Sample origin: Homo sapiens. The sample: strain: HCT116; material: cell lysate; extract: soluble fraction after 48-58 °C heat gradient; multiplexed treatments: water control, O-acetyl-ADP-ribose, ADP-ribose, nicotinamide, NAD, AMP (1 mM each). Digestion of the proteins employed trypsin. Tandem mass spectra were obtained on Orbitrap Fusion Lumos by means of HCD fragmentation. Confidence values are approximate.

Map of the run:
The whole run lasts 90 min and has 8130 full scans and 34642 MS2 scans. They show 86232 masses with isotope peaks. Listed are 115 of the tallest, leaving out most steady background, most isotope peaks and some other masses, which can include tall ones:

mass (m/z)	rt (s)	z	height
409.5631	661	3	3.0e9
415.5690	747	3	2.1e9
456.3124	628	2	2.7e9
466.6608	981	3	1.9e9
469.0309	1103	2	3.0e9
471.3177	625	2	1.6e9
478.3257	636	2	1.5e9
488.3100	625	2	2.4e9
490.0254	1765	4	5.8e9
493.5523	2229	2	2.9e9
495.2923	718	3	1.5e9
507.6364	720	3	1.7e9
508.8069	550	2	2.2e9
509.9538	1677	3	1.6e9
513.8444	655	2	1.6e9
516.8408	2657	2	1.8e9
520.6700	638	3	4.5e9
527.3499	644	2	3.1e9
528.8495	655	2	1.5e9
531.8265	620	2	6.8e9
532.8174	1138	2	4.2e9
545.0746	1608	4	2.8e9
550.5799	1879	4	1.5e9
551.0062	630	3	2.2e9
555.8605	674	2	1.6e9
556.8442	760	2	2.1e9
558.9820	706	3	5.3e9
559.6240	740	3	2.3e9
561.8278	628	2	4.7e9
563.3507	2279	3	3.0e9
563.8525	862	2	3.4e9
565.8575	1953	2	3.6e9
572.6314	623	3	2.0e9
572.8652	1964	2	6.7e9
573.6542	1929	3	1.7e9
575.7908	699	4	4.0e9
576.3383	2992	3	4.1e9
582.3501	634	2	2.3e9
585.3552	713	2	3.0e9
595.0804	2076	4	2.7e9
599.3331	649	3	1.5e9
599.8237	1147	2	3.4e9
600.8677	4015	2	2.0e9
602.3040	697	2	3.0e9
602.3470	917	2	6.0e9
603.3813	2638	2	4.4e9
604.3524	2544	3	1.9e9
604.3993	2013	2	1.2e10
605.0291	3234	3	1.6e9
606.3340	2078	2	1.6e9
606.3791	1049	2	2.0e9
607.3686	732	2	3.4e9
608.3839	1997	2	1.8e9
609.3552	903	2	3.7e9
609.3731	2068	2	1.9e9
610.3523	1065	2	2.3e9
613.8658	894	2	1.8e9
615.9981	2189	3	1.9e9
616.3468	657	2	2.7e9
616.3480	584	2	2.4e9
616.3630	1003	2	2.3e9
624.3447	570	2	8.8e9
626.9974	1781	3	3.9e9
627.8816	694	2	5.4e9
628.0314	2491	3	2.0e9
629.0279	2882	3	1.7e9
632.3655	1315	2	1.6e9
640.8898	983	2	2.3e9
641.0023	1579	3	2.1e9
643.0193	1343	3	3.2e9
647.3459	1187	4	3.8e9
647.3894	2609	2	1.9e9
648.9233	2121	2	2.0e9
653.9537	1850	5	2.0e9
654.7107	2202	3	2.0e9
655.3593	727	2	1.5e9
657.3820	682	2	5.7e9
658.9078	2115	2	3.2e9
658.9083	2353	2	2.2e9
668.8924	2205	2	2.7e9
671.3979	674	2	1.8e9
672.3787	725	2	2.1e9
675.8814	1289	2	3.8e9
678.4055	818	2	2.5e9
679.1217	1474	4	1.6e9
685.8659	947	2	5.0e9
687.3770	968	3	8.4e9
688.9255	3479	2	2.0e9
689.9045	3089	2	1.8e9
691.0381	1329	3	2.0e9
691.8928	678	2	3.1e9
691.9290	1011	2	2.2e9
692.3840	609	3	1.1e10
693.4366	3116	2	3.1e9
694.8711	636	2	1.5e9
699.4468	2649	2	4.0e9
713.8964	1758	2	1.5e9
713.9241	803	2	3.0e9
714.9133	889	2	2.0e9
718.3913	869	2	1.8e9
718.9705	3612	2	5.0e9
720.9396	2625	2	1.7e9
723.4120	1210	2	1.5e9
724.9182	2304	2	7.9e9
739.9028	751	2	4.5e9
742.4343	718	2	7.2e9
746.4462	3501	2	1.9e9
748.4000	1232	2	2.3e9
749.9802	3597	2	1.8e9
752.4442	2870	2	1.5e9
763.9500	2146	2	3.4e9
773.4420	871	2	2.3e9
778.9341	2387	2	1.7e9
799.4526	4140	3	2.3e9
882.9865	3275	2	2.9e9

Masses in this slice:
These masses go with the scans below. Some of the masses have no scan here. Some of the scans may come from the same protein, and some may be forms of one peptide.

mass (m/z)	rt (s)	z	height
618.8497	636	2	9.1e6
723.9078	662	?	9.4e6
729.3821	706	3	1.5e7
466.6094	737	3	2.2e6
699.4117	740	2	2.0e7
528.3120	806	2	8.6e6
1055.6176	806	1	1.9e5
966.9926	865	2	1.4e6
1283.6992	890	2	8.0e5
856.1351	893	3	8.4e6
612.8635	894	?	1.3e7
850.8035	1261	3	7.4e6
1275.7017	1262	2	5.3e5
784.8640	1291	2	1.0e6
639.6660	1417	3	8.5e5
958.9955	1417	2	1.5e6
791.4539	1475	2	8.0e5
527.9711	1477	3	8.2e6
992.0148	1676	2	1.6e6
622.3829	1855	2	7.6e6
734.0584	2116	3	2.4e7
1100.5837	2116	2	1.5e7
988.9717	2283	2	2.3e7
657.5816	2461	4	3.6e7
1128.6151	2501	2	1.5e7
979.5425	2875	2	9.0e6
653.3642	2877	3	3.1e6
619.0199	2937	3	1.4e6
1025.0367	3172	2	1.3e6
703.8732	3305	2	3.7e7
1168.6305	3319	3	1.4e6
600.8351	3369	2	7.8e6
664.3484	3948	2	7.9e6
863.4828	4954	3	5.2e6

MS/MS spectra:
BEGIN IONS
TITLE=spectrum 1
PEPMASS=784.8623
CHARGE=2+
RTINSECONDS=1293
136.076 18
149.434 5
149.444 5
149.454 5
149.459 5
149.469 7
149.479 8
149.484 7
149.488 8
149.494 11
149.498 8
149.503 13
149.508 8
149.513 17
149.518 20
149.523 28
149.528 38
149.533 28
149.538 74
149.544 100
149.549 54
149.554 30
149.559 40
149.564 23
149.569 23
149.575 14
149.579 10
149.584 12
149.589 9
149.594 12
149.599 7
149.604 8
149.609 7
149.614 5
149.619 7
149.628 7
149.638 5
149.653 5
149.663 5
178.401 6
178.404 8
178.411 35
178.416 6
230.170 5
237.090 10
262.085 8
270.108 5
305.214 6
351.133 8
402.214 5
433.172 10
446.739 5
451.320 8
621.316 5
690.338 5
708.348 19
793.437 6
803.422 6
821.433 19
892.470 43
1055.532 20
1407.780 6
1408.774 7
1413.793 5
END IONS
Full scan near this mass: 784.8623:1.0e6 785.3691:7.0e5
Sequence: [TMTpro]-DSNSLAYYNM[Oxidation]A
P(correct): 0.99
Not ruled out: none found
Source protein: Splicing factor 3A subunit 1 (SF3A1, Q15459)
Peaks accounted for: 237.090 is y2+ +M[Oxidation]A, 351.133 is y3+ +N, 621.316 is b3+ +[TMTpro]-DSN, 708.348 is b4+ +S, 821.433 is b5+ +L, 892.470 is b6+ +A, 1055.532 is b7+ +Y, 690.338 is b4-H2O+, 803.422 is b5-H2O+, 793.437 is a5+, 136.076 is imm Y, 305.214 is whole tag

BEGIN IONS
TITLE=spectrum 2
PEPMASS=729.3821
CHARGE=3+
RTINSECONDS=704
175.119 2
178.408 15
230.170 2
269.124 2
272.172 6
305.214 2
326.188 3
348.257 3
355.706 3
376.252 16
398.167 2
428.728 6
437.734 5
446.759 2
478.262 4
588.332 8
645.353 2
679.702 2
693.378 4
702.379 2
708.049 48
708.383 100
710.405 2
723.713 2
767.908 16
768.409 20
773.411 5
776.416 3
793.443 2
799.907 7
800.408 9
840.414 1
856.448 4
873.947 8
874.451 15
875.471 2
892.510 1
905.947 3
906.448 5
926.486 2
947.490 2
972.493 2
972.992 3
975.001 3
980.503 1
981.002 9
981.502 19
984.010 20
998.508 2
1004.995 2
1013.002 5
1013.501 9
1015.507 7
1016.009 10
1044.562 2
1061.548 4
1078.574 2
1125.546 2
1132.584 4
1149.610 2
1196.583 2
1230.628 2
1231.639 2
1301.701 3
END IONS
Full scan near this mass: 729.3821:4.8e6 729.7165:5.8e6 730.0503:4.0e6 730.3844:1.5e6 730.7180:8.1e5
Sequence: [TMTpro]-APDGQTVAGEVM[Oxidation]GPQRPR
P(correct): 0.99
Not ruled out: none found
Source protein: WD repeat-containing protein 44 (WDR44, Q5JSH3)
Peaks accounted for: 175.119 is y1+ +R, 272.172 is y2+ +P, 710.405 is y6+, 355.706 is y6++, 799.907 is y15++, 905.947 is y17++ +PD, 376.252 is b1+ +[TMTpro]-A, 588.332 is b3+ +PD, 645.353 is b4+ +G, 773.411 is b5+ +Q, 874.451 is b6+ +T, 1044.562 is b8+ +VA, 1230.628 is b10+ +GE, 693.378 is y6-NH3+, 793.443 is y7-CH4SO+, 840.414 is y7-NH3+, 892.510 is y8-CH4SO+, 1078.574 is y10-CH4SO+, 1125.546 is y10-NH3+, 1149.610 is y11-CH4SO+, 1196.583 is y11-NH3+, 767.908 is y15-CH4SO++, 873.947 is y17-CH4SO++, 856.448 is b6-H2O+, 348.257 is a1+, 708.049 is parent-CH4SO+++, 723.713 is parent-NH3+++, 305.214 is whole tag, 708.383 is parent-CH4SO+++ isotope, 768.409 is y15-CH4SO++ isotope, 800.408 is y15++ isotope, 906.448 is y17++ isotope, 1231.639 is b10+ isotope

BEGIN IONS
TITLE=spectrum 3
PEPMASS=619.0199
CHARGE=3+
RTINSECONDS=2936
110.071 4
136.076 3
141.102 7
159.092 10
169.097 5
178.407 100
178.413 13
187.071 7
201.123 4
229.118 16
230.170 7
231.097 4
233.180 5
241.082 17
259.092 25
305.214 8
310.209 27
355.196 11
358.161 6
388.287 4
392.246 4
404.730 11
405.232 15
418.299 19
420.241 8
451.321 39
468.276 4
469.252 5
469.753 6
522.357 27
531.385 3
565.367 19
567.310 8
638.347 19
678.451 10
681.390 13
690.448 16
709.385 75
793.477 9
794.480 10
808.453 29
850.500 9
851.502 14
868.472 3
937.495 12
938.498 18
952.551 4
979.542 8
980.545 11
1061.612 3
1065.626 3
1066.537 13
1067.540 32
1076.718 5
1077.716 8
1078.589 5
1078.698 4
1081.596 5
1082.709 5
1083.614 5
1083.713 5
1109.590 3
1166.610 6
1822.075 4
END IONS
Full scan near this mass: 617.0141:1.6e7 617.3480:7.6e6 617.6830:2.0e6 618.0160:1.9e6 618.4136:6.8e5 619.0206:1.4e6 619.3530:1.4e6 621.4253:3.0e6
Sequence: [TMTpro]-DFAAVEEVAPAK[TMTpro]
P(correct): 0.99
Not ruled out: none found
Source protein: WD repeat-containing protein 44 (WDR44, Q5JSH3)
Peaks accounted for: 451.321 is y1+ +K[TMTpro], 522.357 is y2+ +A, 310.209 is y3++ +P, 690.448 is y4+ +A, 420.241 is b1+ +[TMTpro]-D, 567.310 is b2+ +F, 638.347 is b3+ +A, 709.385 is b4+ +A, 808.453 is b5+ +V, 937.495 is b6+ +E, 1066.537 is b7+ +E, 392.246 is a1+, 681.390 is a4+, 358.161 is int. VEE, 305.214 is whole tag

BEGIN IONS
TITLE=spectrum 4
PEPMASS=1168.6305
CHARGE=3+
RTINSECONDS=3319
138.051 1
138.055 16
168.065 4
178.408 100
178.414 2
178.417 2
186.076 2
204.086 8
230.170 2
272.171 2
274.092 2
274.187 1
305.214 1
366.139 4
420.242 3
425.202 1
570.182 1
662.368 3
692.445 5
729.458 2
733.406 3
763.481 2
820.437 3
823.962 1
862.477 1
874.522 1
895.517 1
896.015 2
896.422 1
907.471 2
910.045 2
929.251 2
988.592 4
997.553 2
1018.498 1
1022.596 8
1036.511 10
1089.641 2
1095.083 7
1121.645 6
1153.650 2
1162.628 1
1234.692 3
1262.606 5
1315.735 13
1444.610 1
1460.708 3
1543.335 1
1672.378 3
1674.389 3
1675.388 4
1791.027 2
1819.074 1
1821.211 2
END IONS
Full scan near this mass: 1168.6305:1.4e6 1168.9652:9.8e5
Sequence: [TMTpro]-DLEASSEPEPTPGAAK[TMTpro]PETPQAPPLLPR
P(correct): 0.99
Not ruled out: none found
Source protein: Synaptojanin-2 (SYNJ2, O15056)
Peaks accounted for: 272.171 is y2+ +PR, 692.445 is y6+, 763.481 is y7+ +A, 988.592 is y9+ +PQ, 1089.641 is y10+ +T, 1315.735 is y12+ +PE, 874.522 is y13++ +K[TMTpro], 1819.074 is y14+ +A, 910.045 is y14++, 1022.596 is y17++ +PGA, 1121.645 is y19++ +PT, 1234.692 is y21++ +PE, 420.242 is b1+ +[TMTpro]-D, 662.368 is b3+ +LE, 733.406 is b4+ +A, 820.437 is b5+ +S, 907.471 is b6+ +S, 1036.511 is b7+ +E, 1262.606 is b9+ +PE, 1460.708 is b11+ +PT, 1095.083 is b16++, 1018.498 is b7-H2O+, 1162.628 is parent-H2O+++, 425.202 is int. PEPT, 729.458 is int. PGAAK[TMTpro], 305.214 is whole tag

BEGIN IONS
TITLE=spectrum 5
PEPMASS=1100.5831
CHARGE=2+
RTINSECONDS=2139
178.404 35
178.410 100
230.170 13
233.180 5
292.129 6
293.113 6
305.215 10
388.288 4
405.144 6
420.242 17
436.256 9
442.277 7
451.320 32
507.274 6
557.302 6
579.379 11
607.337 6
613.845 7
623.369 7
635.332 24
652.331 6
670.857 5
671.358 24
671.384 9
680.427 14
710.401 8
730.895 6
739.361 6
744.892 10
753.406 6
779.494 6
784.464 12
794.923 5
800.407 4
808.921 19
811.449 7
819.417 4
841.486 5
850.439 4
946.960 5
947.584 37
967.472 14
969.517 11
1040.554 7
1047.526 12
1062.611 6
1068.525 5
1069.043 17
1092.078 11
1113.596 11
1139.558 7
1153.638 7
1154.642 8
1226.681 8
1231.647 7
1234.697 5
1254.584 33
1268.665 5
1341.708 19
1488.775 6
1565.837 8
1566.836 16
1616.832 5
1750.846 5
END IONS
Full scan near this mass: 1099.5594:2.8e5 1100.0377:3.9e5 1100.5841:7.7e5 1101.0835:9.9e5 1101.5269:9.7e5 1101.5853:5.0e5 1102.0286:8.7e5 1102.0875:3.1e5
Sequence: [TMTpro]-DSQPSLDLASATSGDK[TMTpro]
P(correct): 0.99
Not ruled out: none found
Source protein: WD repeat-containing protein 44 (WDR44, Q5JSH3)
Peaks accounted for: 451.320 is y1+ +K[TMTpro], 623.369 is y3+ +GD, 710.401 is y4+ +S, 811.449 is y5+ +T, 969.517 is y7+ +SA, 1040.554 is y8+ +A, 1153.638 is y9+ +L, 1268.665 is y10+ +D, 1565.837 is y13+ +PSL, 420.242 is b1+ +[TMTpro]-D, 507.274 is b2+ +S, 635.332 is b3+ +Q, 819.417 is b5+ +PS, 1047.526 is b7+ +LD, 1231.647 is b9+ +LA, 607.337 is a3+, 1092.078 is parent-NH3++, 305.215 is whole tag, 1154.642 is y9+ isotope

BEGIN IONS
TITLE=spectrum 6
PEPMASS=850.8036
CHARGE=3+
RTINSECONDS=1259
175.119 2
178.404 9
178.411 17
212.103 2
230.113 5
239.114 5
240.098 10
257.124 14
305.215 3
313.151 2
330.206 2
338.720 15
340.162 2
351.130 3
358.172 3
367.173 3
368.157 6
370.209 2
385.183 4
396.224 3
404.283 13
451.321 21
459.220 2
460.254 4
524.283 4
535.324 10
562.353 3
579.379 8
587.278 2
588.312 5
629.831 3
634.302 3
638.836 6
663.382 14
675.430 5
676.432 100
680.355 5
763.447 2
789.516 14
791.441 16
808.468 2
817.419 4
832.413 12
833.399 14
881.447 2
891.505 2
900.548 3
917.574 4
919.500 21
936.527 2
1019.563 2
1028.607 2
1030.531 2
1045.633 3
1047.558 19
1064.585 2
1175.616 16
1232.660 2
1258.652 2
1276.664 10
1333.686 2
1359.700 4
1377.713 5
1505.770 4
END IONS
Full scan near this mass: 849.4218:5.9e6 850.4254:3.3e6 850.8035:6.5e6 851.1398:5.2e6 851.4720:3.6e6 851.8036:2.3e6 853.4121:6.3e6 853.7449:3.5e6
Sequence: [TMTpro]-VMQQQQQTTQQQLPQK[TMTpro]
P(correct): 0.99
Not ruled out: none found
Source protein: Splicing factor 3A subunit 1 (SF3A1, Q15459)
Peaks accounted for: 451.321 is y1+ +K[TMTpro], 579.379 is y2+ +Q, 676.432 is y3+ +P, 338.720 is y3++, 789.516 is y4+ +L, 917.574 is y5+ +Q, 1045.633 is y6+ +Q, 404.283 is b1+ +[TMTpro]-V, 535.324 is b2+ +M, 663.382 is b3+ +Q, 791.441 is b4+ +Q, 919.500 is b5+ +Q, 1047.558 is b6+ +Q, 1175.616 is b7+ +Q, 1276.664 is b8+ +T, 1377.713 is b9+ +T, 1505.770 is b10+ +Q, 562.353 is y2-NH3+, 330.206 is y3-NH3++, 900.548 is y5-NH3+, 1028.607 is y6-NH3+, 1030.531 is b6-NH3+, 1258.652 is b8-H2O+, 1359.700 is b9-H2O+, 763.447 is a4+, 891.505 is a5+, 1019.563 is a6+, 212.103 is int. QT-H2O, 230.113 is int. QT, 257.124 is int. QQ, 340.162 is int. QQT-H2O, 358.172 is int. QQT, 370.209 is int. QQL, 385.183 is int. QQQ, 459.220 is int. QQTT, 305.215 is whole tag

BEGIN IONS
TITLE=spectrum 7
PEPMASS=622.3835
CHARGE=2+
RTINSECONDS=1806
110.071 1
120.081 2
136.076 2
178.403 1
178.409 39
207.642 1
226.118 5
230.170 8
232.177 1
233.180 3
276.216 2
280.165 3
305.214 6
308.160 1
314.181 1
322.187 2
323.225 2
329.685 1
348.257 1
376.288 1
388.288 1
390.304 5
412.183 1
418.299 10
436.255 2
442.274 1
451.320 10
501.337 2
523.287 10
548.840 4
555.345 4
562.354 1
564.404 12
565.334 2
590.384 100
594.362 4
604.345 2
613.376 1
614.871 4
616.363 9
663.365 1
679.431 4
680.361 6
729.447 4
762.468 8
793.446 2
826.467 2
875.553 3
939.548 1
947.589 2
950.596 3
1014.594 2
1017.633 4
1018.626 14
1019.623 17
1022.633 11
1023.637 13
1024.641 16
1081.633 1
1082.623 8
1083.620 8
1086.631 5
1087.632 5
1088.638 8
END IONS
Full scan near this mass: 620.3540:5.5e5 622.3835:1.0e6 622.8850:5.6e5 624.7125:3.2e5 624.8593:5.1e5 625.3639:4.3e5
Sequence: no confident match

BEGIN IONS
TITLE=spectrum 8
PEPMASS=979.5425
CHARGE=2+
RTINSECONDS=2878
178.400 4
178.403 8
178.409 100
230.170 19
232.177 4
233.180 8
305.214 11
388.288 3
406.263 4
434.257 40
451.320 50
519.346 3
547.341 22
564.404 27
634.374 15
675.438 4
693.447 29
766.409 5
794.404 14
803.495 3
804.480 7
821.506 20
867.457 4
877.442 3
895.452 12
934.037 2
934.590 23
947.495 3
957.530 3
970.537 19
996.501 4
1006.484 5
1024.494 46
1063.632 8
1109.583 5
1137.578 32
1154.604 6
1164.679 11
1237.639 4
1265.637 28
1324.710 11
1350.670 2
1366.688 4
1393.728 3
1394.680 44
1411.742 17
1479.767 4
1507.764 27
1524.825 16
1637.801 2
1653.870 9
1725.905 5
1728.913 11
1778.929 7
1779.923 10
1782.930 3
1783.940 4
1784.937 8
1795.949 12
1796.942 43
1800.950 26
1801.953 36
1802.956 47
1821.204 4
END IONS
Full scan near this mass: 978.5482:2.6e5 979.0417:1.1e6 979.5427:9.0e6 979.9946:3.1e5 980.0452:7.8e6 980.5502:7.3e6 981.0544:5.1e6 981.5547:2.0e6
Sequence: [TMTpro]-ELSC[Carbamidomethyl]TELQELK[TMTpro]
P(correct): 0.99
Not ruled out: none found
Source protein: TBC1 domain family member 24 (TBC1D24, Q9ULP9)
Peaks accounted for: 451.320 is y1+ +K[TMTpro], 564.404 is y2+ +L, 693.447 is y3+ +E, 821.506 is y4+ +Q, 934.590 is y5+ +L, 1063.632 is y6+ +E, 1164.679 is y7+ +T, 1324.710 is y8+ +C[Carbamidomethyl], 1411.742 is y9+ +S, 1524.825 is y10+ +L, 434.257 is b1+ +[TMTpro]-E, 547.341 is b2+ +L, 634.374 is b3+ +S, 794.404 is b4+ +C[Carbamidomethyl], 895.452 is b5+ +T, 1024.494 is b6+ +E, 1137.578 is b7+ +L, 1265.637 is b8+ +Q, 1394.680 is b9+ +E, 1507.764 is b10+ +L, 675.438 is y3-H2O+, 803.495 is y4-H2O+, 804.480 is y4-NH3+, 1393.728 is y9-H2O+, 877.442 is b5-H2O+, 1006.484 is b6-H2O+, 406.263 is a1+, 519.346 is a2+, 766.409 is a4+, 867.457 is a5+, 996.501 is a6+, 1109.583 is a7+, 1237.639 is a8+, 1366.688 is a9+, 1479.767 is a10+, 970.537 is parent-H2O++, 305.214 is whole tag

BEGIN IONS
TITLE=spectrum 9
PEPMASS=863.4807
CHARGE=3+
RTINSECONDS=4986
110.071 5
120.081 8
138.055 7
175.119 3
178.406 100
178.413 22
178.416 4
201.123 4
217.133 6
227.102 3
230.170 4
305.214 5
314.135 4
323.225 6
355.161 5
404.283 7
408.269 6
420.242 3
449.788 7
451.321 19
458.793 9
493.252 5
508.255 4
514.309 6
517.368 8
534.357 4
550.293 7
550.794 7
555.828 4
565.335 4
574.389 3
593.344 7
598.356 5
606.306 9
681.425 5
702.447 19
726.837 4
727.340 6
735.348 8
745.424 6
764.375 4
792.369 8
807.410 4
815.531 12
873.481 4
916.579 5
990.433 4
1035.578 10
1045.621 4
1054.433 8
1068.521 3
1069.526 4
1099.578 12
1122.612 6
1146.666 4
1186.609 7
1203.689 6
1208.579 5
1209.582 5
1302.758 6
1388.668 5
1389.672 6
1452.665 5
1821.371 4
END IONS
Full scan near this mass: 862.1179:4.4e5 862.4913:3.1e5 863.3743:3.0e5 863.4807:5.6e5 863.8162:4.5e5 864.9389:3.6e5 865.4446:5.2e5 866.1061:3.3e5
Sequence: no peptide assigned
Several fragments fit a peptide of similar m/z: [TMTpro]-VLGQLTETGVVSPEQFM[Oxidation]K[TMTpro], charge 3, m/z 863.15; its peaks: 451.321 is y1+, 517.368 is b2+, 574.389 is b3+, 598.356 is y2+, 702.447 is b4+, 745.424 is y3+, 815.531 is b5+, 873.481 is y4+, 916.579 is b6+, 1045.621 is b7+, 1099.578 is y6+, 1146.666 is b8+, 1186.609 is y7+, 1203.689 is b9+, 1302.758 is b10+

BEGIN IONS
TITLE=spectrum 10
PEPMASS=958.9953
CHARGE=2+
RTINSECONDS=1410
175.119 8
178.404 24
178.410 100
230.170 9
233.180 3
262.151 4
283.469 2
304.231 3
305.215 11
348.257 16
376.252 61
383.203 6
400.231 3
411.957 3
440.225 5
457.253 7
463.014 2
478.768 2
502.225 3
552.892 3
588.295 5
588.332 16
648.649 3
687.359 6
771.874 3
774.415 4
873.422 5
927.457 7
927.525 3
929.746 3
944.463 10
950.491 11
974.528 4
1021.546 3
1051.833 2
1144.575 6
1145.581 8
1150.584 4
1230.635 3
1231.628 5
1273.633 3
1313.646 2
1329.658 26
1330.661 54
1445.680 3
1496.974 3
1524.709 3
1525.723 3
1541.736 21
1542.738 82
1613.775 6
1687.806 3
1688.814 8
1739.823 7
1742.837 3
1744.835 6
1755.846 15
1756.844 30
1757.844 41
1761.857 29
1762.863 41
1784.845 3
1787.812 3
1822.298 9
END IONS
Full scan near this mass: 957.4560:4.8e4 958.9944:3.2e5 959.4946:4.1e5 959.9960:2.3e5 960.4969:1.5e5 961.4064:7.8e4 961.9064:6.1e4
Against scan 2, the neutral mass is about 269.15 Da lighter. Shared peaks include that scan's b1+, b3+, b10+ and y1+.
Sequence: [TMTpro]-APDGQTVAGEVMGPQR
P(correct): 0.99
Not ruled out: none found
Source protein: WD repeat-containing protein 44 (WDR44, Q5JSH3)
Peaks accounted for: 175.119 is y1+ +R, 400.231 is y3+ +PQ, 457.253 is y4+ +G, 588.295 is y5+ +M, 687.359 is y6+ +V, 873.422 is y8+ +GE, 944.463 is y9+ +A, 1144.575 is y11+ +TV, 1329.658 is y13+ +GQ, 1541.736 is y15+ +PD, 376.252 is b1+ +[TMTpro]-A, 588.332 is b3+ +PD, 1230.635 is b10+, 383.203 is y3-NH3+, 440.225 is y4-NH3+, 1524.709 is y15-NH3+, 348.257 is a1+, 950.491 is parent-NH3++, 305.215 is whole tag, 1525.723 is y15-NH3+ isotope

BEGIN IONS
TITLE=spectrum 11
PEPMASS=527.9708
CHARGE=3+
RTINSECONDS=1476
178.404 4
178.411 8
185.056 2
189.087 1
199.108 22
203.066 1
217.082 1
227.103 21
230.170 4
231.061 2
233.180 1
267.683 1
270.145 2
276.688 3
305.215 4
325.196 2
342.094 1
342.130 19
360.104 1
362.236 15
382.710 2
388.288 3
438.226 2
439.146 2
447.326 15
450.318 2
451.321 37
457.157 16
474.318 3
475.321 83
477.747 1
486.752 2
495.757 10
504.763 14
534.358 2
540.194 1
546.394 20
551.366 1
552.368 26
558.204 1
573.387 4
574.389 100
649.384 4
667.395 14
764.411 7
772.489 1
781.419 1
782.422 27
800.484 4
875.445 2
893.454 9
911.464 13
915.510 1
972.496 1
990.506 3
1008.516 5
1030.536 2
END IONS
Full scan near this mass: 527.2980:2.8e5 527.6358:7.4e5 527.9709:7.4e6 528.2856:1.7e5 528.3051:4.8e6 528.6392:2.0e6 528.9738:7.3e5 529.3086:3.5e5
Sequence: [TMTpro]-GLVPEDDTK[TMTpro]
P(correct): 0.99
Not ruled out: none found
Source protein: Splicing factor 3A subunit 1 (SF3A1, Q15459)
Peaks accounted for: 451.321 is y1+ +K[TMTpro], 552.368 is y2+ +T, 276.688 is y2++, 667.395 is y3+ +D, 782.422 is y4+ +D, 911.464 is y5+ +E, 1008.516 is y6+ +P, 504.763 is y6++, 362.236 is b1+ +[TMTpro]-G, 475.321 is b2+ +L, 574.389 is b3+ +V, 800.484 is b5+ +PE, 915.510 is b6+ +D, 1030.536 is b7+ +D, 534.358 is y2-H2O+, 267.683 is y2-H2O++, 649.384 is y3-H2O+, 325.196 is y3-H2O++, 764.411 is y4-H2O+, 382.710 is y4-H2O++, 893.454 is y5-H2O+, 990.506 is y6-H2O+, 495.757 is y6-H2O++, 447.326 is a2+, 546.394 is a3+, 772.489 is a5+, 189.087 is int. DT-CO, 199.108 is int. PE-CO, 203.066 is int. DD-CO, 217.082 is int. DT, 227.103 is int. PE, 231.061 is int. DD, 342.094 is int. EDD-H2O, 342.130 is int. PED, 360.104 is int. EDD, 457.157 is int. PEDD, 558.204 is int. PEDDT, 305.215 is whole tag

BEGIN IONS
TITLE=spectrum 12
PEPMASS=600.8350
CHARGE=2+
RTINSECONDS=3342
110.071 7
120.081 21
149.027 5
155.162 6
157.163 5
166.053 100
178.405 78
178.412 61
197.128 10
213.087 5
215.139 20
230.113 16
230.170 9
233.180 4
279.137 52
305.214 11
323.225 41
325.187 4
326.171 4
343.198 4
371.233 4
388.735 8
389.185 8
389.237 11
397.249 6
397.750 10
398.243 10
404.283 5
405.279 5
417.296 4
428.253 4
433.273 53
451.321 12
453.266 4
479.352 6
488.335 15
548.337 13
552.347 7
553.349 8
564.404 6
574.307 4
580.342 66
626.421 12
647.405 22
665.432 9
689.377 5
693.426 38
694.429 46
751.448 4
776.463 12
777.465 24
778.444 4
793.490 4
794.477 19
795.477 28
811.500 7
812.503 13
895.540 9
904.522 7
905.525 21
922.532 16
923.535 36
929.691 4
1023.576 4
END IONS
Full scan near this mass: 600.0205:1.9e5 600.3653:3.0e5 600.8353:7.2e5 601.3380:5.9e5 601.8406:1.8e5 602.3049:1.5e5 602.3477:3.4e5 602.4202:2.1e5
Sequence: [TMTpro]-QFLTQLM[Oxidation]
P(correct): 0.99
Not ruled out: none found
Source protein: Splicing factor 3A subunit 1 (SF3A1, Q15459)
Peaks accounted for: 166.053 is y1+ +M[Oxidation], 279.137 is y2+ +L, 433.273 is b1+ +[TMTpro]-Q, 580.342 is b2+ +F, 693.426 is b3+ +L, 794.477 is b4+ +T, 922.532 is b5+ +Q, 215.139 is y2-CH4SO+, 343.198 is y3-CH4SO+, 389.185 is y3-H2O+, 776.463 is b4-H2O+, 904.522 is b5-H2O+, 405.279 is a1+, 552.347 is a2+, 665.432 is a3+, 120.081 is imm F, 305.214 is whole tag

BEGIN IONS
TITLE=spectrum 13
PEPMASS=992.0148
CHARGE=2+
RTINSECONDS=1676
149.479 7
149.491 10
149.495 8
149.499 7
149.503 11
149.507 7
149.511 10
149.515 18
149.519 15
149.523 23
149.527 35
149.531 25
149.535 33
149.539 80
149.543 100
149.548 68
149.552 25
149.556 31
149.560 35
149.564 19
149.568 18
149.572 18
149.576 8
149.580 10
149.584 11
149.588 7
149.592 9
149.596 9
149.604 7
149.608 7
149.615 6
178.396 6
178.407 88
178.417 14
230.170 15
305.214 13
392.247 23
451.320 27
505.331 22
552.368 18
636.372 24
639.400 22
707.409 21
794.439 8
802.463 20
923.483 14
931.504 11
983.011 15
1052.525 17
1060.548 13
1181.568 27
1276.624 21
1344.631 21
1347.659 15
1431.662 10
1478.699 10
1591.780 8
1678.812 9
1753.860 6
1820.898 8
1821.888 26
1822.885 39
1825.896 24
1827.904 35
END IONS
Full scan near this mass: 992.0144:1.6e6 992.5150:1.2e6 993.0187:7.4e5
Sequence: [TMTpro]-SLMASEEEYSTK[TMTpro]
P(correct): 0.99
Not ruled out: none found
Source protein: Isoform 2 of Tropomyosin beta chain (TPM2, P07951-2) (or a close relative)
Peaks accounted for: 451.320 is y1+ +K[TMTpro], 552.368 is y2+ +T, 639.400 is y3+ +S, 802.463 is y4+ +Y, 931.504 is y5+ +E, 1060.548 is y6+ +E, 1276.624 is y8+ +SE, 1347.659 is y9+ +A, 1478.699 is y10+ +M, 1591.780 is y11+ +L, 392.247 is b1+ +[TMTpro]-S, 505.331 is b2+ +L, 636.372 is b3+ +M, 707.409 is b4+ +A, 794.439 is b5+ +S, 923.483 is b6+ +E, 1052.525 is b7+ +E, 1181.568 is b8+ +E, 1344.631 is b9+ +Y, 1431.662 is b10+ +S, 983.011 is parent-H2O++, 305.214 is whole tag

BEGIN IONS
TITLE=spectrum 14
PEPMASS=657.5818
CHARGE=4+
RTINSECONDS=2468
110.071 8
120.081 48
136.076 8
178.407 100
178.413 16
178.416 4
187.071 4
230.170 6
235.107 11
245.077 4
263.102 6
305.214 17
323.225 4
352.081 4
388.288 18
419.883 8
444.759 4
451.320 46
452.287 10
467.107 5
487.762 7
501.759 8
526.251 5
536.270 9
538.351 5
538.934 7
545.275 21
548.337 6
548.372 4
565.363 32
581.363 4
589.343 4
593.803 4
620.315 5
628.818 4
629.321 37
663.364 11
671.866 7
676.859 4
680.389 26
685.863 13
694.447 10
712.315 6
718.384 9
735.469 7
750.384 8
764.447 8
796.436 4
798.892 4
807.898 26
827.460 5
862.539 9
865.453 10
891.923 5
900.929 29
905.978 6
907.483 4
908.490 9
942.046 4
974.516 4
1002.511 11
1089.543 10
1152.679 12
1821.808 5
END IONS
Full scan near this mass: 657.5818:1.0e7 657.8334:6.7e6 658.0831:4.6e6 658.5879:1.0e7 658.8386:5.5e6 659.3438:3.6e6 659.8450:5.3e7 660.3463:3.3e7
Sequence: [TMTpro]-FHEFHSPALEDADFDNK[TMTpro]
P(correct): 0.99
Not ruled out: none found
Source protein: EH domain-containing protein 1 (EHD1, Q9H4M9) (or a close relative)
Peaks accounted for: 451.320 is y1+ +K[TMTpro], 565.363 is y2+ +N, 680.389 is y3+ +D, 827.460 is y4+ +F, 452.287 is b1+ +[TMTpro]-F, 589.343 is b2+ +H, 718.384 is b3+ +E, 865.453 is b4+ +F, 1002.511 is b5+ +H, 501.759 is b5++, 1089.543 is b6+ +S, 545.275 is b6++, 593.803 is b7++ +P, 629.321 is b8++ +A, 419.883 is b8+++, 685.863 is b9++ +L, 750.384 is b10++ +E, 807.898 is b11++ +D, 538.934 is b11+++, 900.929 is b13++ +AD, 548.337 is y2-NH3+, 663.364 is y3-NH3+, 536.270 is b6-H2O++, 620.315 is b8-H2O++, 676.859 is b9-H2O++, 798.892 is b11-H2O++, 891.923 is b13-H2O++, 974.516 is a5+, 187.071 is int. DA, 235.107 is int. DF-CO, 245.077 is int. ED, 263.102 is int. DF, 526.251 is int. PALED, 110.071 is imm H, 120.081 is imm F, 305.214 is whole tag

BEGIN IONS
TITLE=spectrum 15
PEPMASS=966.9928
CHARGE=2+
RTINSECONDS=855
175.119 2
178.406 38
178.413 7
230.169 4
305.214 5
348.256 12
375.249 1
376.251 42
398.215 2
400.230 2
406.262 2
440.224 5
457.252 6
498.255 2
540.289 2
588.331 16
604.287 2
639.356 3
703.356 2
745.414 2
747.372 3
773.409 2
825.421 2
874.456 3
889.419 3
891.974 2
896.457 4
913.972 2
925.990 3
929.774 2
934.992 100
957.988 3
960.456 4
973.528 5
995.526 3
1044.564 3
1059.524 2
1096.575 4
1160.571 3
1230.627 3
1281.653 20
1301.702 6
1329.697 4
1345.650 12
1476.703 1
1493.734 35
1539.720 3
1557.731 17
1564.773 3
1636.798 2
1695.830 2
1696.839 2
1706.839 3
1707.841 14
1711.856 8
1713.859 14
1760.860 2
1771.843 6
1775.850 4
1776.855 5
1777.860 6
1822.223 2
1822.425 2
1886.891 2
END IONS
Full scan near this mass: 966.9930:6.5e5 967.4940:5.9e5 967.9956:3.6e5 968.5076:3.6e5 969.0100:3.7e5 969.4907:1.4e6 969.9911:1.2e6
Compared with scan 10, this peptide measures about 15.99 Da heavier. Shared peaks include scan 10's b1+, b3+, b10+, y1+, y3+ and y4+. Moved by the same mass: that scan's y5+ to 604.287, y6+ to 703.356, y8+ to 889.419, y9+ to 960.456, y11+ to 1160.571.
Sequence: [TMTpro]-APDGQTVAGEVM[Oxidation]GPQR
P(correct): 0.99
Not ruled out: none found
Source protein: WD repeat-containing protein 44 (WDR44, Q5JSH3)
Peaks accounted for: 175.119 is y1+ +R, 400.230 is y3+ +PQ, 457.252 is y4+ +G, 604.287 is y5+ +M[Oxidation], 703.356 is y6+ +V, 889.419 is y8+ +GE, 960.456 is y9+ +A, 1059.524 is y10+ +V, 1160.571 is y11+ +T, 1345.650 is y13+ +GQ, 1557.731 is y15+ +PD, 376.251 is b1+ +[TMTpro]-A, 588.331 is b3+ +PD, 773.409 is b5+ +GQ, 874.456 is b6+ +T, 973.528 is b7+ +V, 1044.564 is b8+ +A, 1230.627 is b10+ +GE, 1329.697 is b11+ +V, 440.224 is y4-NH3+, 540.289 is y5-CH4SO+, 639.356 is y6-CH4SO+, 825.421 is y8-CH4SO+, 896.457 is y9-CH4SO+, 995.526 is y10-CH4SO+, 1096.575 is y11-CH4SO+, 1281.653 is y13-CH4SO+, 1493.734 is y15-CH4SO+, 1539.720 is y15-H2O+, 348.256 is a1+, 745.414 is a5+, 1301.702 is a11+, 934.992 is parent-CH4SO++, 957.988 is parent-H2O++, 305.214 is whole tag

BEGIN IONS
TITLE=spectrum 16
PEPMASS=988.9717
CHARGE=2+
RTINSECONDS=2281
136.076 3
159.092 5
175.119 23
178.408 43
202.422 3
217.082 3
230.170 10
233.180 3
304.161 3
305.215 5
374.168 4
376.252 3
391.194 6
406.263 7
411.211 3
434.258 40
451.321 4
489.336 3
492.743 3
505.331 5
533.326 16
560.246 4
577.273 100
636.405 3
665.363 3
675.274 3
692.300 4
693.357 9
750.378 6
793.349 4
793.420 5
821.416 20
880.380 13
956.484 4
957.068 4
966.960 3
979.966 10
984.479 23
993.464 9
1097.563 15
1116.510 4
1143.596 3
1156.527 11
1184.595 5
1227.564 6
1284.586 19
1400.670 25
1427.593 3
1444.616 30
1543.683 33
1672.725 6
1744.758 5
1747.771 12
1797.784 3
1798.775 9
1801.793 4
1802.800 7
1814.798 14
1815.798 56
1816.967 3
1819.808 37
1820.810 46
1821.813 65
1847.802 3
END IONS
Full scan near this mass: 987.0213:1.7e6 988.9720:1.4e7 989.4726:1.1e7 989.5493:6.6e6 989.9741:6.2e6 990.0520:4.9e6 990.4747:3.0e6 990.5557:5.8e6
Sequence: [TMTpro]-EVC[Carbamidomethyl]GAYLSTDWSER
P(correct): 0.99
Not ruled out: none found
Source protein: TBC1 domain family member 24 (TBC1D24, Q9ULP9)
Peaks accounted for: 175.119 is y1+ +R, 304.161 is y2+ +E, 391.194 is y3+ +S, 577.273 is y4+ +W, 692.300 is y5+ +D, 793.349 is y6+ +T, 880.380 is y7+ +S, 993.464 is y8+ +L, 1156.527 is y9+ +Y, 1227.564 is y10+ +A, 1284.586 is y11+ +G, 1444.616 is y12+ +C[Carbamidomethyl], 1543.683 is y13+ +V, 434.258 is b1+ +[TMTpro]-E, 533.326 is b2+ +V, 693.357 is b3+ +C[Carbamidomethyl], 750.378 is b4+ +G, 821.416 is b5+ +A, 984.479 is b6+ +Y, 1097.563 is b7+ +L, 1184.595 is b8+ +S, 1400.670 is b10+ +TD, 374.168 is y3-NH3+, 560.246 is y4-NH3+, 675.274 is y5-NH3+, 1427.593 is y12-NH3+, 406.263 is a1+, 505.331 is a2+, 665.363 is a3+, 793.420 is a5+, 956.484 is a6+, 979.966 is parent-H2O++, 217.082 is int. TD, 136.076 is imm Y, 159.092 is imm W, 305.215 is whole tag

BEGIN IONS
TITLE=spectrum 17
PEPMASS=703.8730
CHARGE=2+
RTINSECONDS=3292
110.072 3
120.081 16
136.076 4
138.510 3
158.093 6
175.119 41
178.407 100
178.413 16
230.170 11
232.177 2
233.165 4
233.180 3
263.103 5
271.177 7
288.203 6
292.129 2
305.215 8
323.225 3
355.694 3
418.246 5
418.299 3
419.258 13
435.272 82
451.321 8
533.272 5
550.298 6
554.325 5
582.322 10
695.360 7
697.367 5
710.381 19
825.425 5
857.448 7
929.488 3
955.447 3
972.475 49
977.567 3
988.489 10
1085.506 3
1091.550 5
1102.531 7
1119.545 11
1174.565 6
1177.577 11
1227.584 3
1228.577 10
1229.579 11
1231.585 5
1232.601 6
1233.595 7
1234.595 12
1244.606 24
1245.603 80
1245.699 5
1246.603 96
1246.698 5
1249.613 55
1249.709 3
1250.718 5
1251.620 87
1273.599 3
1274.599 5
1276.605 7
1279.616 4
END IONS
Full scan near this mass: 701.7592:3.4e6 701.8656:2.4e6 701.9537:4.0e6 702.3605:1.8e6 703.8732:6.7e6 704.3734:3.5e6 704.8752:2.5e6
Sequence: [TMTpro]-NYQFDFLR
P(correct): 0.99
Not ruled out: none found
Source protein: Splicing factor 3A subunit 1 (SF3A1, Q15459)
Peaks accounted for: 175.119 is y1+ +R, 288.203 is y2+ +L, 435.272 is y3+ +F, 550.298 is y4+ +D, 697.367 is y5+ +F, 825.425 is y6+ +Q, 988.489 is y7+ +Y, 419.258 is b1+ +[TMTpro]-N, 582.322 is b2+ +Y, 710.381 is b3+ +Q, 857.448 is b4+ +F, 972.475 is b5+ +D, 1119.545 is b6+ +F, 158.093 is y1-NH3+, 271.177 is y2-NH3+, 418.246 is y3-NH3+, 533.272 is y4-NH3+, 955.447 is b5-NH3+, 554.325 is a2+, 1091.550 is a6+, 695.360 is parent-NH3++, 120.081 is imm F, 136.076 is imm Y, 305.215 is whole tag

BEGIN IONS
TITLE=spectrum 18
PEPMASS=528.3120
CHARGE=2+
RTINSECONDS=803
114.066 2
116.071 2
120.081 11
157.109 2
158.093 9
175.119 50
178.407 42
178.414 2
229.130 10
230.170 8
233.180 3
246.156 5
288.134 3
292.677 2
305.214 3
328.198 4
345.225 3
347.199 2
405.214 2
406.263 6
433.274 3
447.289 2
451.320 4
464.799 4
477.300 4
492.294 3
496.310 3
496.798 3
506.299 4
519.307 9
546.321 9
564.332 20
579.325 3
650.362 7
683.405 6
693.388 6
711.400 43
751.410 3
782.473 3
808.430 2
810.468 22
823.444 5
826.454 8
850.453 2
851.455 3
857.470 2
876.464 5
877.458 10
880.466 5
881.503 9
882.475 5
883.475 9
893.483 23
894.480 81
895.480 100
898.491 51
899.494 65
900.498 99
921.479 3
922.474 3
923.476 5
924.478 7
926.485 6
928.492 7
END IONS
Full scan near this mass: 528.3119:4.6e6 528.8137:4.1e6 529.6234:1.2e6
Sequence: [TMTpro]-TASFVAR
P(correct): 0.99
Not ruled out: none found
Source protein: Splicing factor 3A subunit 1 (SF3A1, Q15459)
Peaks accounted for: 175.119 is y1+ +R, 246.156 is y2+ +A, 345.225 is y3+ +V, 492.294 is y4+ +F, 579.325 is y5+ +S, 650.362 is y6+ +A, 406.263 is b1+ +[TMTpro]-T, 477.300 is b2+ +A, 564.332 is b3+ +S, 711.400 is b4+ +F, 810.468 is b5+ +V, 881.503 is b6+ +A, 157.109 is y1-H2O+, 158.093 is y1-NH3+, 229.130 is y2-NH3+, 328.198 is y3-NH3+, 546.321 is b3-H2O+, 693.388 is b4-H2O+, 683.405 is a4+, 782.473 is a5+, 519.307 is parent-H2O++, 405.214 is int. ASFV, 120.081 is imm F, 305.214 is whole tag

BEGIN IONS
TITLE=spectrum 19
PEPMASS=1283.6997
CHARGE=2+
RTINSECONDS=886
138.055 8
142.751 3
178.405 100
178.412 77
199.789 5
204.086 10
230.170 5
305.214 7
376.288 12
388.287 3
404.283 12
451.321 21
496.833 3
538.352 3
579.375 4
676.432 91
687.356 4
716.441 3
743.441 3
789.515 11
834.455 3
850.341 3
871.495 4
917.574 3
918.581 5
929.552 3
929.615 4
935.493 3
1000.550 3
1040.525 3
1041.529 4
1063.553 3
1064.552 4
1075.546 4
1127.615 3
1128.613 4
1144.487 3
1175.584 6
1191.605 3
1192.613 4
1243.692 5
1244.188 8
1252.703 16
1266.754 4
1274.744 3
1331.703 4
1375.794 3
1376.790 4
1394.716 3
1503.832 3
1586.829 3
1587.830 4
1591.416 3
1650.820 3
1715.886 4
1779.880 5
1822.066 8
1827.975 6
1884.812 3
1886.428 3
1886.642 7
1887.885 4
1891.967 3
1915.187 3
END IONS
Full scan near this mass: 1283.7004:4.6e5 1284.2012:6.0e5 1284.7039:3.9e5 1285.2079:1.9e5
Compared with scan 6, this peptide measures about 16.00 Da heavier. Recurring here: scan 6's b1+, y1+, y2+, y3+, y4+ and y5+. Moved by the same mass: that scan's b5+ to 935.493, b6+ to 1063.553, b7+ to 1191.605.
Sequence: [TMTpro]-VM[Oxidation]QQQQQTTQQQLPQK[TMTpro]
P(correct): 0.99
Not ruled out: none found
Source protein: Splicing factor 3A subunit 1 (SF3A1, Q15459)
Peaks accounted for: 451.321 is y1+ +K[TMTpro], 579.375 is y2+ +Q, 676.432 is y3+ +P, 789.515 is y4+ +L, 917.574 is y5+ +Q, 1274.744 is y8+ +TQQ, 1375.794 is y9+ +T, 1503.832 is y10+ +Q, 404.283 is b1+ +[TMTpro]-V, 935.493 is b5+, 1063.553 is b6+ +Q, 1191.605 is b7+ +Q, 743.441 is b4-CH4SO+, 871.495 is b5-CH4SO+, 1127.615 is b7-CH4SO+, 376.288 is a1+, 305.214 is whole tag, 1064.552 is b6+ isotope, 1128.613 is b7-CH4SO+ isotope, 1192.613 is b7+ isotope, 1376.790 is y9+ isotope

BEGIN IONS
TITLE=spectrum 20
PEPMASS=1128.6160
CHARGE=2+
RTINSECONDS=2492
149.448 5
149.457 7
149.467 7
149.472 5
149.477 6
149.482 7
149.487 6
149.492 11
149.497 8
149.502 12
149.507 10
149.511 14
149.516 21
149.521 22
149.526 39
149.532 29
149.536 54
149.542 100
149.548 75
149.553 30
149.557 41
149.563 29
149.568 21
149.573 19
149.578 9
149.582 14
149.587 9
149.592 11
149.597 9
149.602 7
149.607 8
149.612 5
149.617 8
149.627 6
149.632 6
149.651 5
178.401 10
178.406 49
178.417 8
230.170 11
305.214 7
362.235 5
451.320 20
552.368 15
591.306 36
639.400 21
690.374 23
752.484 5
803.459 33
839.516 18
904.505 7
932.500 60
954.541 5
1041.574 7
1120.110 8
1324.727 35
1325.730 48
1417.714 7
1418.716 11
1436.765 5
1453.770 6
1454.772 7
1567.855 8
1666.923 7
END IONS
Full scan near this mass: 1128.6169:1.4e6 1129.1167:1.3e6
Sequence: [TMTpro]-GGGDVLEPVSSDSLSTK[TMTpro]
P(correct): 0.99
Not ruled out: none found
Source protein: WD repeat-containing protein 44 (WDR44, Q5JSH3)
Peaks accounted for: 451.320 is y1+ +K[TMTpro], 552.368 is y2+ +T, 639.400 is y3+ +S, 752.484 is y4+ +L, 839.516 is y5+ +S, 954.541 is y6+ +D, 1041.574 is y7+ +S, 1324.727 is y10+ +PVS, 1453.770 is y11+ +E, 362.235 is b1+ +[TMTpro]-G, 591.306 is b4+ +GGD, 690.374 is b5+ +V, 803.459 is b6+ +L, 932.500 is b7+ +E, 1417.714 is b12+, 904.505 is a7+, 1120.110 is parent-NH3++, 305.214 is whole tag, 1325.730 is y10+ isotope, 1418.716 is b12+ isotope, 1454.772 is y11+ isotope

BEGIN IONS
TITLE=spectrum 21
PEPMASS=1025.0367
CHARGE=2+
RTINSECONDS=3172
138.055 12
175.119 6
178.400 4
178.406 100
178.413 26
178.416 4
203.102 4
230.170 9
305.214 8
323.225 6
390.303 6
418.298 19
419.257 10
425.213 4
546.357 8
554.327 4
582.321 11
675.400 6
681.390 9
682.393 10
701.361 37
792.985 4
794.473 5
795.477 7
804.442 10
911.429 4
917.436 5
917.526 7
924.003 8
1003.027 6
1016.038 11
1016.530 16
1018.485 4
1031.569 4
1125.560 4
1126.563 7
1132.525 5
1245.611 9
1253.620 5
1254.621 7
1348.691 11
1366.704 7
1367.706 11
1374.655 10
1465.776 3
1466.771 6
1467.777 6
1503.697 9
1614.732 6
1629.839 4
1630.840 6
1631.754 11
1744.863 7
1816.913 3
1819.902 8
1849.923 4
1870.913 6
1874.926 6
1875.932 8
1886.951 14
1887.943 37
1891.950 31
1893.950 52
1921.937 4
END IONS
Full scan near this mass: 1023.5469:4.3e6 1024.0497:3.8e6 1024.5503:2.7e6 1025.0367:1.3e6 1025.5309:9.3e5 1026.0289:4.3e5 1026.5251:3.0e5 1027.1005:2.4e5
Sequence: [TMTpro]-LQEELNTTDLYSYR
P(correct): 0.90
Not ruled out: none found
Source protein: tRNA (32-2'-O)-methyltransferase regulator THADA (THADA, Q6YHU6)
Peaks accounted for: 175.119 is y1+ +R, 425.213 is y3+ +SY, 701.361 is y5+ +LY, 917.436 is y7+ +TD, 1018.485 is y8+ +T, 1132.525 is y9+ +N, 1245.611 is y10+ +L, 1374.655 is y11+ +E, 1503.697 is y12+ +E, 1631.754 is y13+ +Q, 418.298 is b1+ +[TMTpro]-L, 546.357 is b2+ +Q, 675.400 is b3+ +E, 804.442 is b4+ +E, 917.526 is b5+ +L, 1031.569 is b6+ +N, 1348.691 is b9+ +TTD, 1874.926 is b13+, 1614.732 is y13-NH3+, 390.303 is a1+, 305.214 is whole tag, 1875.932 is b13+ isotope

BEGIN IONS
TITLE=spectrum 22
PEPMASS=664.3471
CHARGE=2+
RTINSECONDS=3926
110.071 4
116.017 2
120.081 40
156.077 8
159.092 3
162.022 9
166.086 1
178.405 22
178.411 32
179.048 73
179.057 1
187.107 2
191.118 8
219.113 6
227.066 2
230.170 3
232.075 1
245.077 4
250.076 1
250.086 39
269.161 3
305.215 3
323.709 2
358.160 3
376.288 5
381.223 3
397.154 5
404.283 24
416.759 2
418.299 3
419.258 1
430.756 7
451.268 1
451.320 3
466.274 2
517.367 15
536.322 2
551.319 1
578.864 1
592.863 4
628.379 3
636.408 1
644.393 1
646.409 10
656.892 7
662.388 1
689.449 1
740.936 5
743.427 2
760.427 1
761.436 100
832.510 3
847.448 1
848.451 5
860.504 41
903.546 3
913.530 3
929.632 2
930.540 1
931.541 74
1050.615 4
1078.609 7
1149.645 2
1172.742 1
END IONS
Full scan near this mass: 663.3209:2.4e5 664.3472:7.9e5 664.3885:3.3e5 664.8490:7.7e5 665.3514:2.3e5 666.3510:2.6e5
Sequence: [TMTpro]-VIEDVAFAC[Carbamidomethyl]
P(correct): 0.99
Not ruled out: none found
Source protein: Helicase-like transcription factor (HLTF, Q14527)
Peaks accounted for: 179.048 is y1+ +C[Carbamidomethyl], 250.086 is y2+ +A, 397.154 is y3+ +F, 404.283 is b1+ +[TMTpro]-V, 517.367 is b2+ +I, 646.409 is b3+ +E, 761.436 is b4+ +D, 860.504 is b5+ +V, 931.541 is b6+ +A, 1078.609 is b7+ +F, 1149.645 is b8+ +A, 232.075 is y2-H2O+, 743.427 is b4-H2O+, 913.530 is b6-H2O+, 376.288 is a1+, 832.510 is a5+, 903.546 is a6+, 1050.615 is a7+, 191.118 is int. AF-CO, 219.113 is int. AF, 227.066 is int. ED-H2O, 245.077 is int. ED, 358.160 is int. IED, 120.081 is imm F, 305.215 is whole tag

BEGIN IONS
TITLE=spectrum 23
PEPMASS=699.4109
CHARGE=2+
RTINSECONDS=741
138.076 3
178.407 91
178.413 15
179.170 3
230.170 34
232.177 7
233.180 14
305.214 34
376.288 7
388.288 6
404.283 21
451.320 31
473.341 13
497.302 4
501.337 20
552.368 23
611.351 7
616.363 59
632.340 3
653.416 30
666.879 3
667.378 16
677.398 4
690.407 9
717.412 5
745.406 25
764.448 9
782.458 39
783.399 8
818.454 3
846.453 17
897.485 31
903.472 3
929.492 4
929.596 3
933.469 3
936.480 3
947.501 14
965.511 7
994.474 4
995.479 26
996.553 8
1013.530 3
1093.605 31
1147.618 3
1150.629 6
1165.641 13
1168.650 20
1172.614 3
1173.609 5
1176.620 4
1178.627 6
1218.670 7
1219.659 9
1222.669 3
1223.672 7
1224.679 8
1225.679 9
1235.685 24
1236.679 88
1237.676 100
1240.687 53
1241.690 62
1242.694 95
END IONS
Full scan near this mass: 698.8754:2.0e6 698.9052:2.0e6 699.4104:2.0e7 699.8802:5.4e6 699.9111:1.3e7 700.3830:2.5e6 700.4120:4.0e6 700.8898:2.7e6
Sequence: [TMTpro]-PVDETTK[TMTpro]
P(correct): 0.99
Not ruled out: none found
Source protein: WD repeat-containing protein 44 (WDR44, Q5JSH3)
Peaks accounted for: 451.320 is y1+ +K[TMTpro], 552.368 is y2+ +T, 653.416 is y3+ +T, 782.458 is y4+ +E, 897.485 is y5+ +D, 996.553 is y6+ +V, 501.337 is b2+ +[TMTpro]-PV, 616.363 is b3+ +D, 745.406 is b4+ +E, 846.453 is b5+ +T, 947.501 is b6+ +T, 764.448 is y4-H2O+, 929.492 is b6-H2O+, 473.341 is a2+, 717.412 is a4+, 818.454 is a5+, 690.407 is parent-H2O++, 305.214 is whole tag

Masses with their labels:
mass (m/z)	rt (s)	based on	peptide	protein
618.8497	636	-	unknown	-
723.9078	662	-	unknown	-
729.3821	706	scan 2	[TMTpro]-APDGQTVAGEVM[Oxidation]GPQRPR	WDR44
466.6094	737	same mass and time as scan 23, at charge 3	[TMTpro]-PVDETTK[TMTpro]	WDR44
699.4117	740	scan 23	[TMTpro]-PVDETTK[TMTpro]	WDR44
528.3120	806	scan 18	[TMTpro]-TASFVAR	SF3A1
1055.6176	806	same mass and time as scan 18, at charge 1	[TMTpro]-TASFVAR	SF3A1
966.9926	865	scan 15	[TMTpro]-APDGQTVAGEVM[Oxidation]GPQR	WDR44
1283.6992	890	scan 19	[TMTpro]-VM[Oxidation]QQQQQTTQQQLPQK[TMTpro]	SF3A1
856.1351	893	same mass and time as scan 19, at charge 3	[TMTpro]-VM[Oxidation]QQQQQTTQQQLPQK[TMTpro]	SF3A1
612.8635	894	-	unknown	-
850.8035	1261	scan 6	[TMTpro]-VMQQQQQTTQQQLPQK[TMTpro]	SF3A1
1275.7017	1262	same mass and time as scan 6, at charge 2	[TMTpro]-VMQQQQQTTQQQLPQK[TMTpro]	SF3A1
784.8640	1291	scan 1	[TMTpro]-DSNSLAYYNM[Oxidation]A	SF3A1
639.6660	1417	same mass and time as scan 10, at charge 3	[TMTpro]-APDGQTVAGEVMGPQR	WDR44
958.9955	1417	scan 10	[TMTpro]-APDGQTVAGEVMGPQR	WDR44
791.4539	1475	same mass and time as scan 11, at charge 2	[TMTpro]-GLVPEDDTK[TMTpro]	SF3A1
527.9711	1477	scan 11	[TMTpro]-GLVPEDDTK[TMTpro]	SF3A1
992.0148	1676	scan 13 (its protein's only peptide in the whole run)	[TMTpro]-SLMASEEEYSTK[TMTpro]	TPM2 (or a close relative) (rests on one peptide)
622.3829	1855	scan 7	unknown	-
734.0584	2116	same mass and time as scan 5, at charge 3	[TMTpro]-DSQPSLDLASATSGDK[TMTpro]	WDR44
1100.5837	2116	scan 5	[TMTpro]-DSQPSLDLASATSGDK[TMTpro]	WDR44
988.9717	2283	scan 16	[TMTpro]-EVC[Carbamidomethyl]GAYLSTDWSER	TBC1D24
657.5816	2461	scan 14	[TMTpro]-FHEFHSPALEDADFDNK[TMTpro]	EHD1 (or a close relative)
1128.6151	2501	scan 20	[TMTpro]-GGGDVLEPVSSDSLSTK[TMTpro]	WDR44
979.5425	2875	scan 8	[TMTpro]-ELSC[Carbamidomethyl]TELQELK[TMTpro]	TBC1D24
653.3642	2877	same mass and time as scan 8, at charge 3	[TMTpro]-ELSC[Carbamidomethyl]TELQELK[TMTpro]	TBC1D24
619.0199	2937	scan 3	[TMTpro]-DFAAVEEVAPAK[TMTpro]	WDR44
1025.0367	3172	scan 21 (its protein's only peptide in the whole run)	[TMTpro]-LQEELNTTDLYSYR	THADA (rests on one peptide)
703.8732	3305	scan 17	[TMTpro]-NYQFDFLR	SF3A1
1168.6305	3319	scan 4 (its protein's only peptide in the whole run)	[TMTpro]-DLEASSEPEPTPGAAK[TMTpro]PETPQAPPLLPR	SYNJ2 (rests on one peptide)
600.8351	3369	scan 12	[TMTpro]-QFLTQLM[Oxidation]	SF3A1
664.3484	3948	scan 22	[TMTpro]-VIEDVAFAC[Carbamidomethyl]	HLTF
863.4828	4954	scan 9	unknown	-

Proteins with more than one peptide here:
- Scans 1, 6, 11, 12, 17, 18 and 19: 6 peptides of Splicing factor 3A subunit 1 (SF3A1, Q15459). These scans cover residues 56-62, 116-131, 180-186, 192-199, 534-542 and 766-776 of its 793 residues.
- Scans 2, 3, 5, 10, 15, 20 and 23: 6 peptides of WD repeat-containing protein 44 (WDR44, Q5JSH3). These scans cover residues 150-156, 185-213, 299-314 and 324-341 of its 913 residues.
- Scans 8 and 16: 2 peptides of TBC1 domain family member 24 (TBC1D24, Q9ULP9). These scans cover residues 26-36 and 402-415 of its 559 residues.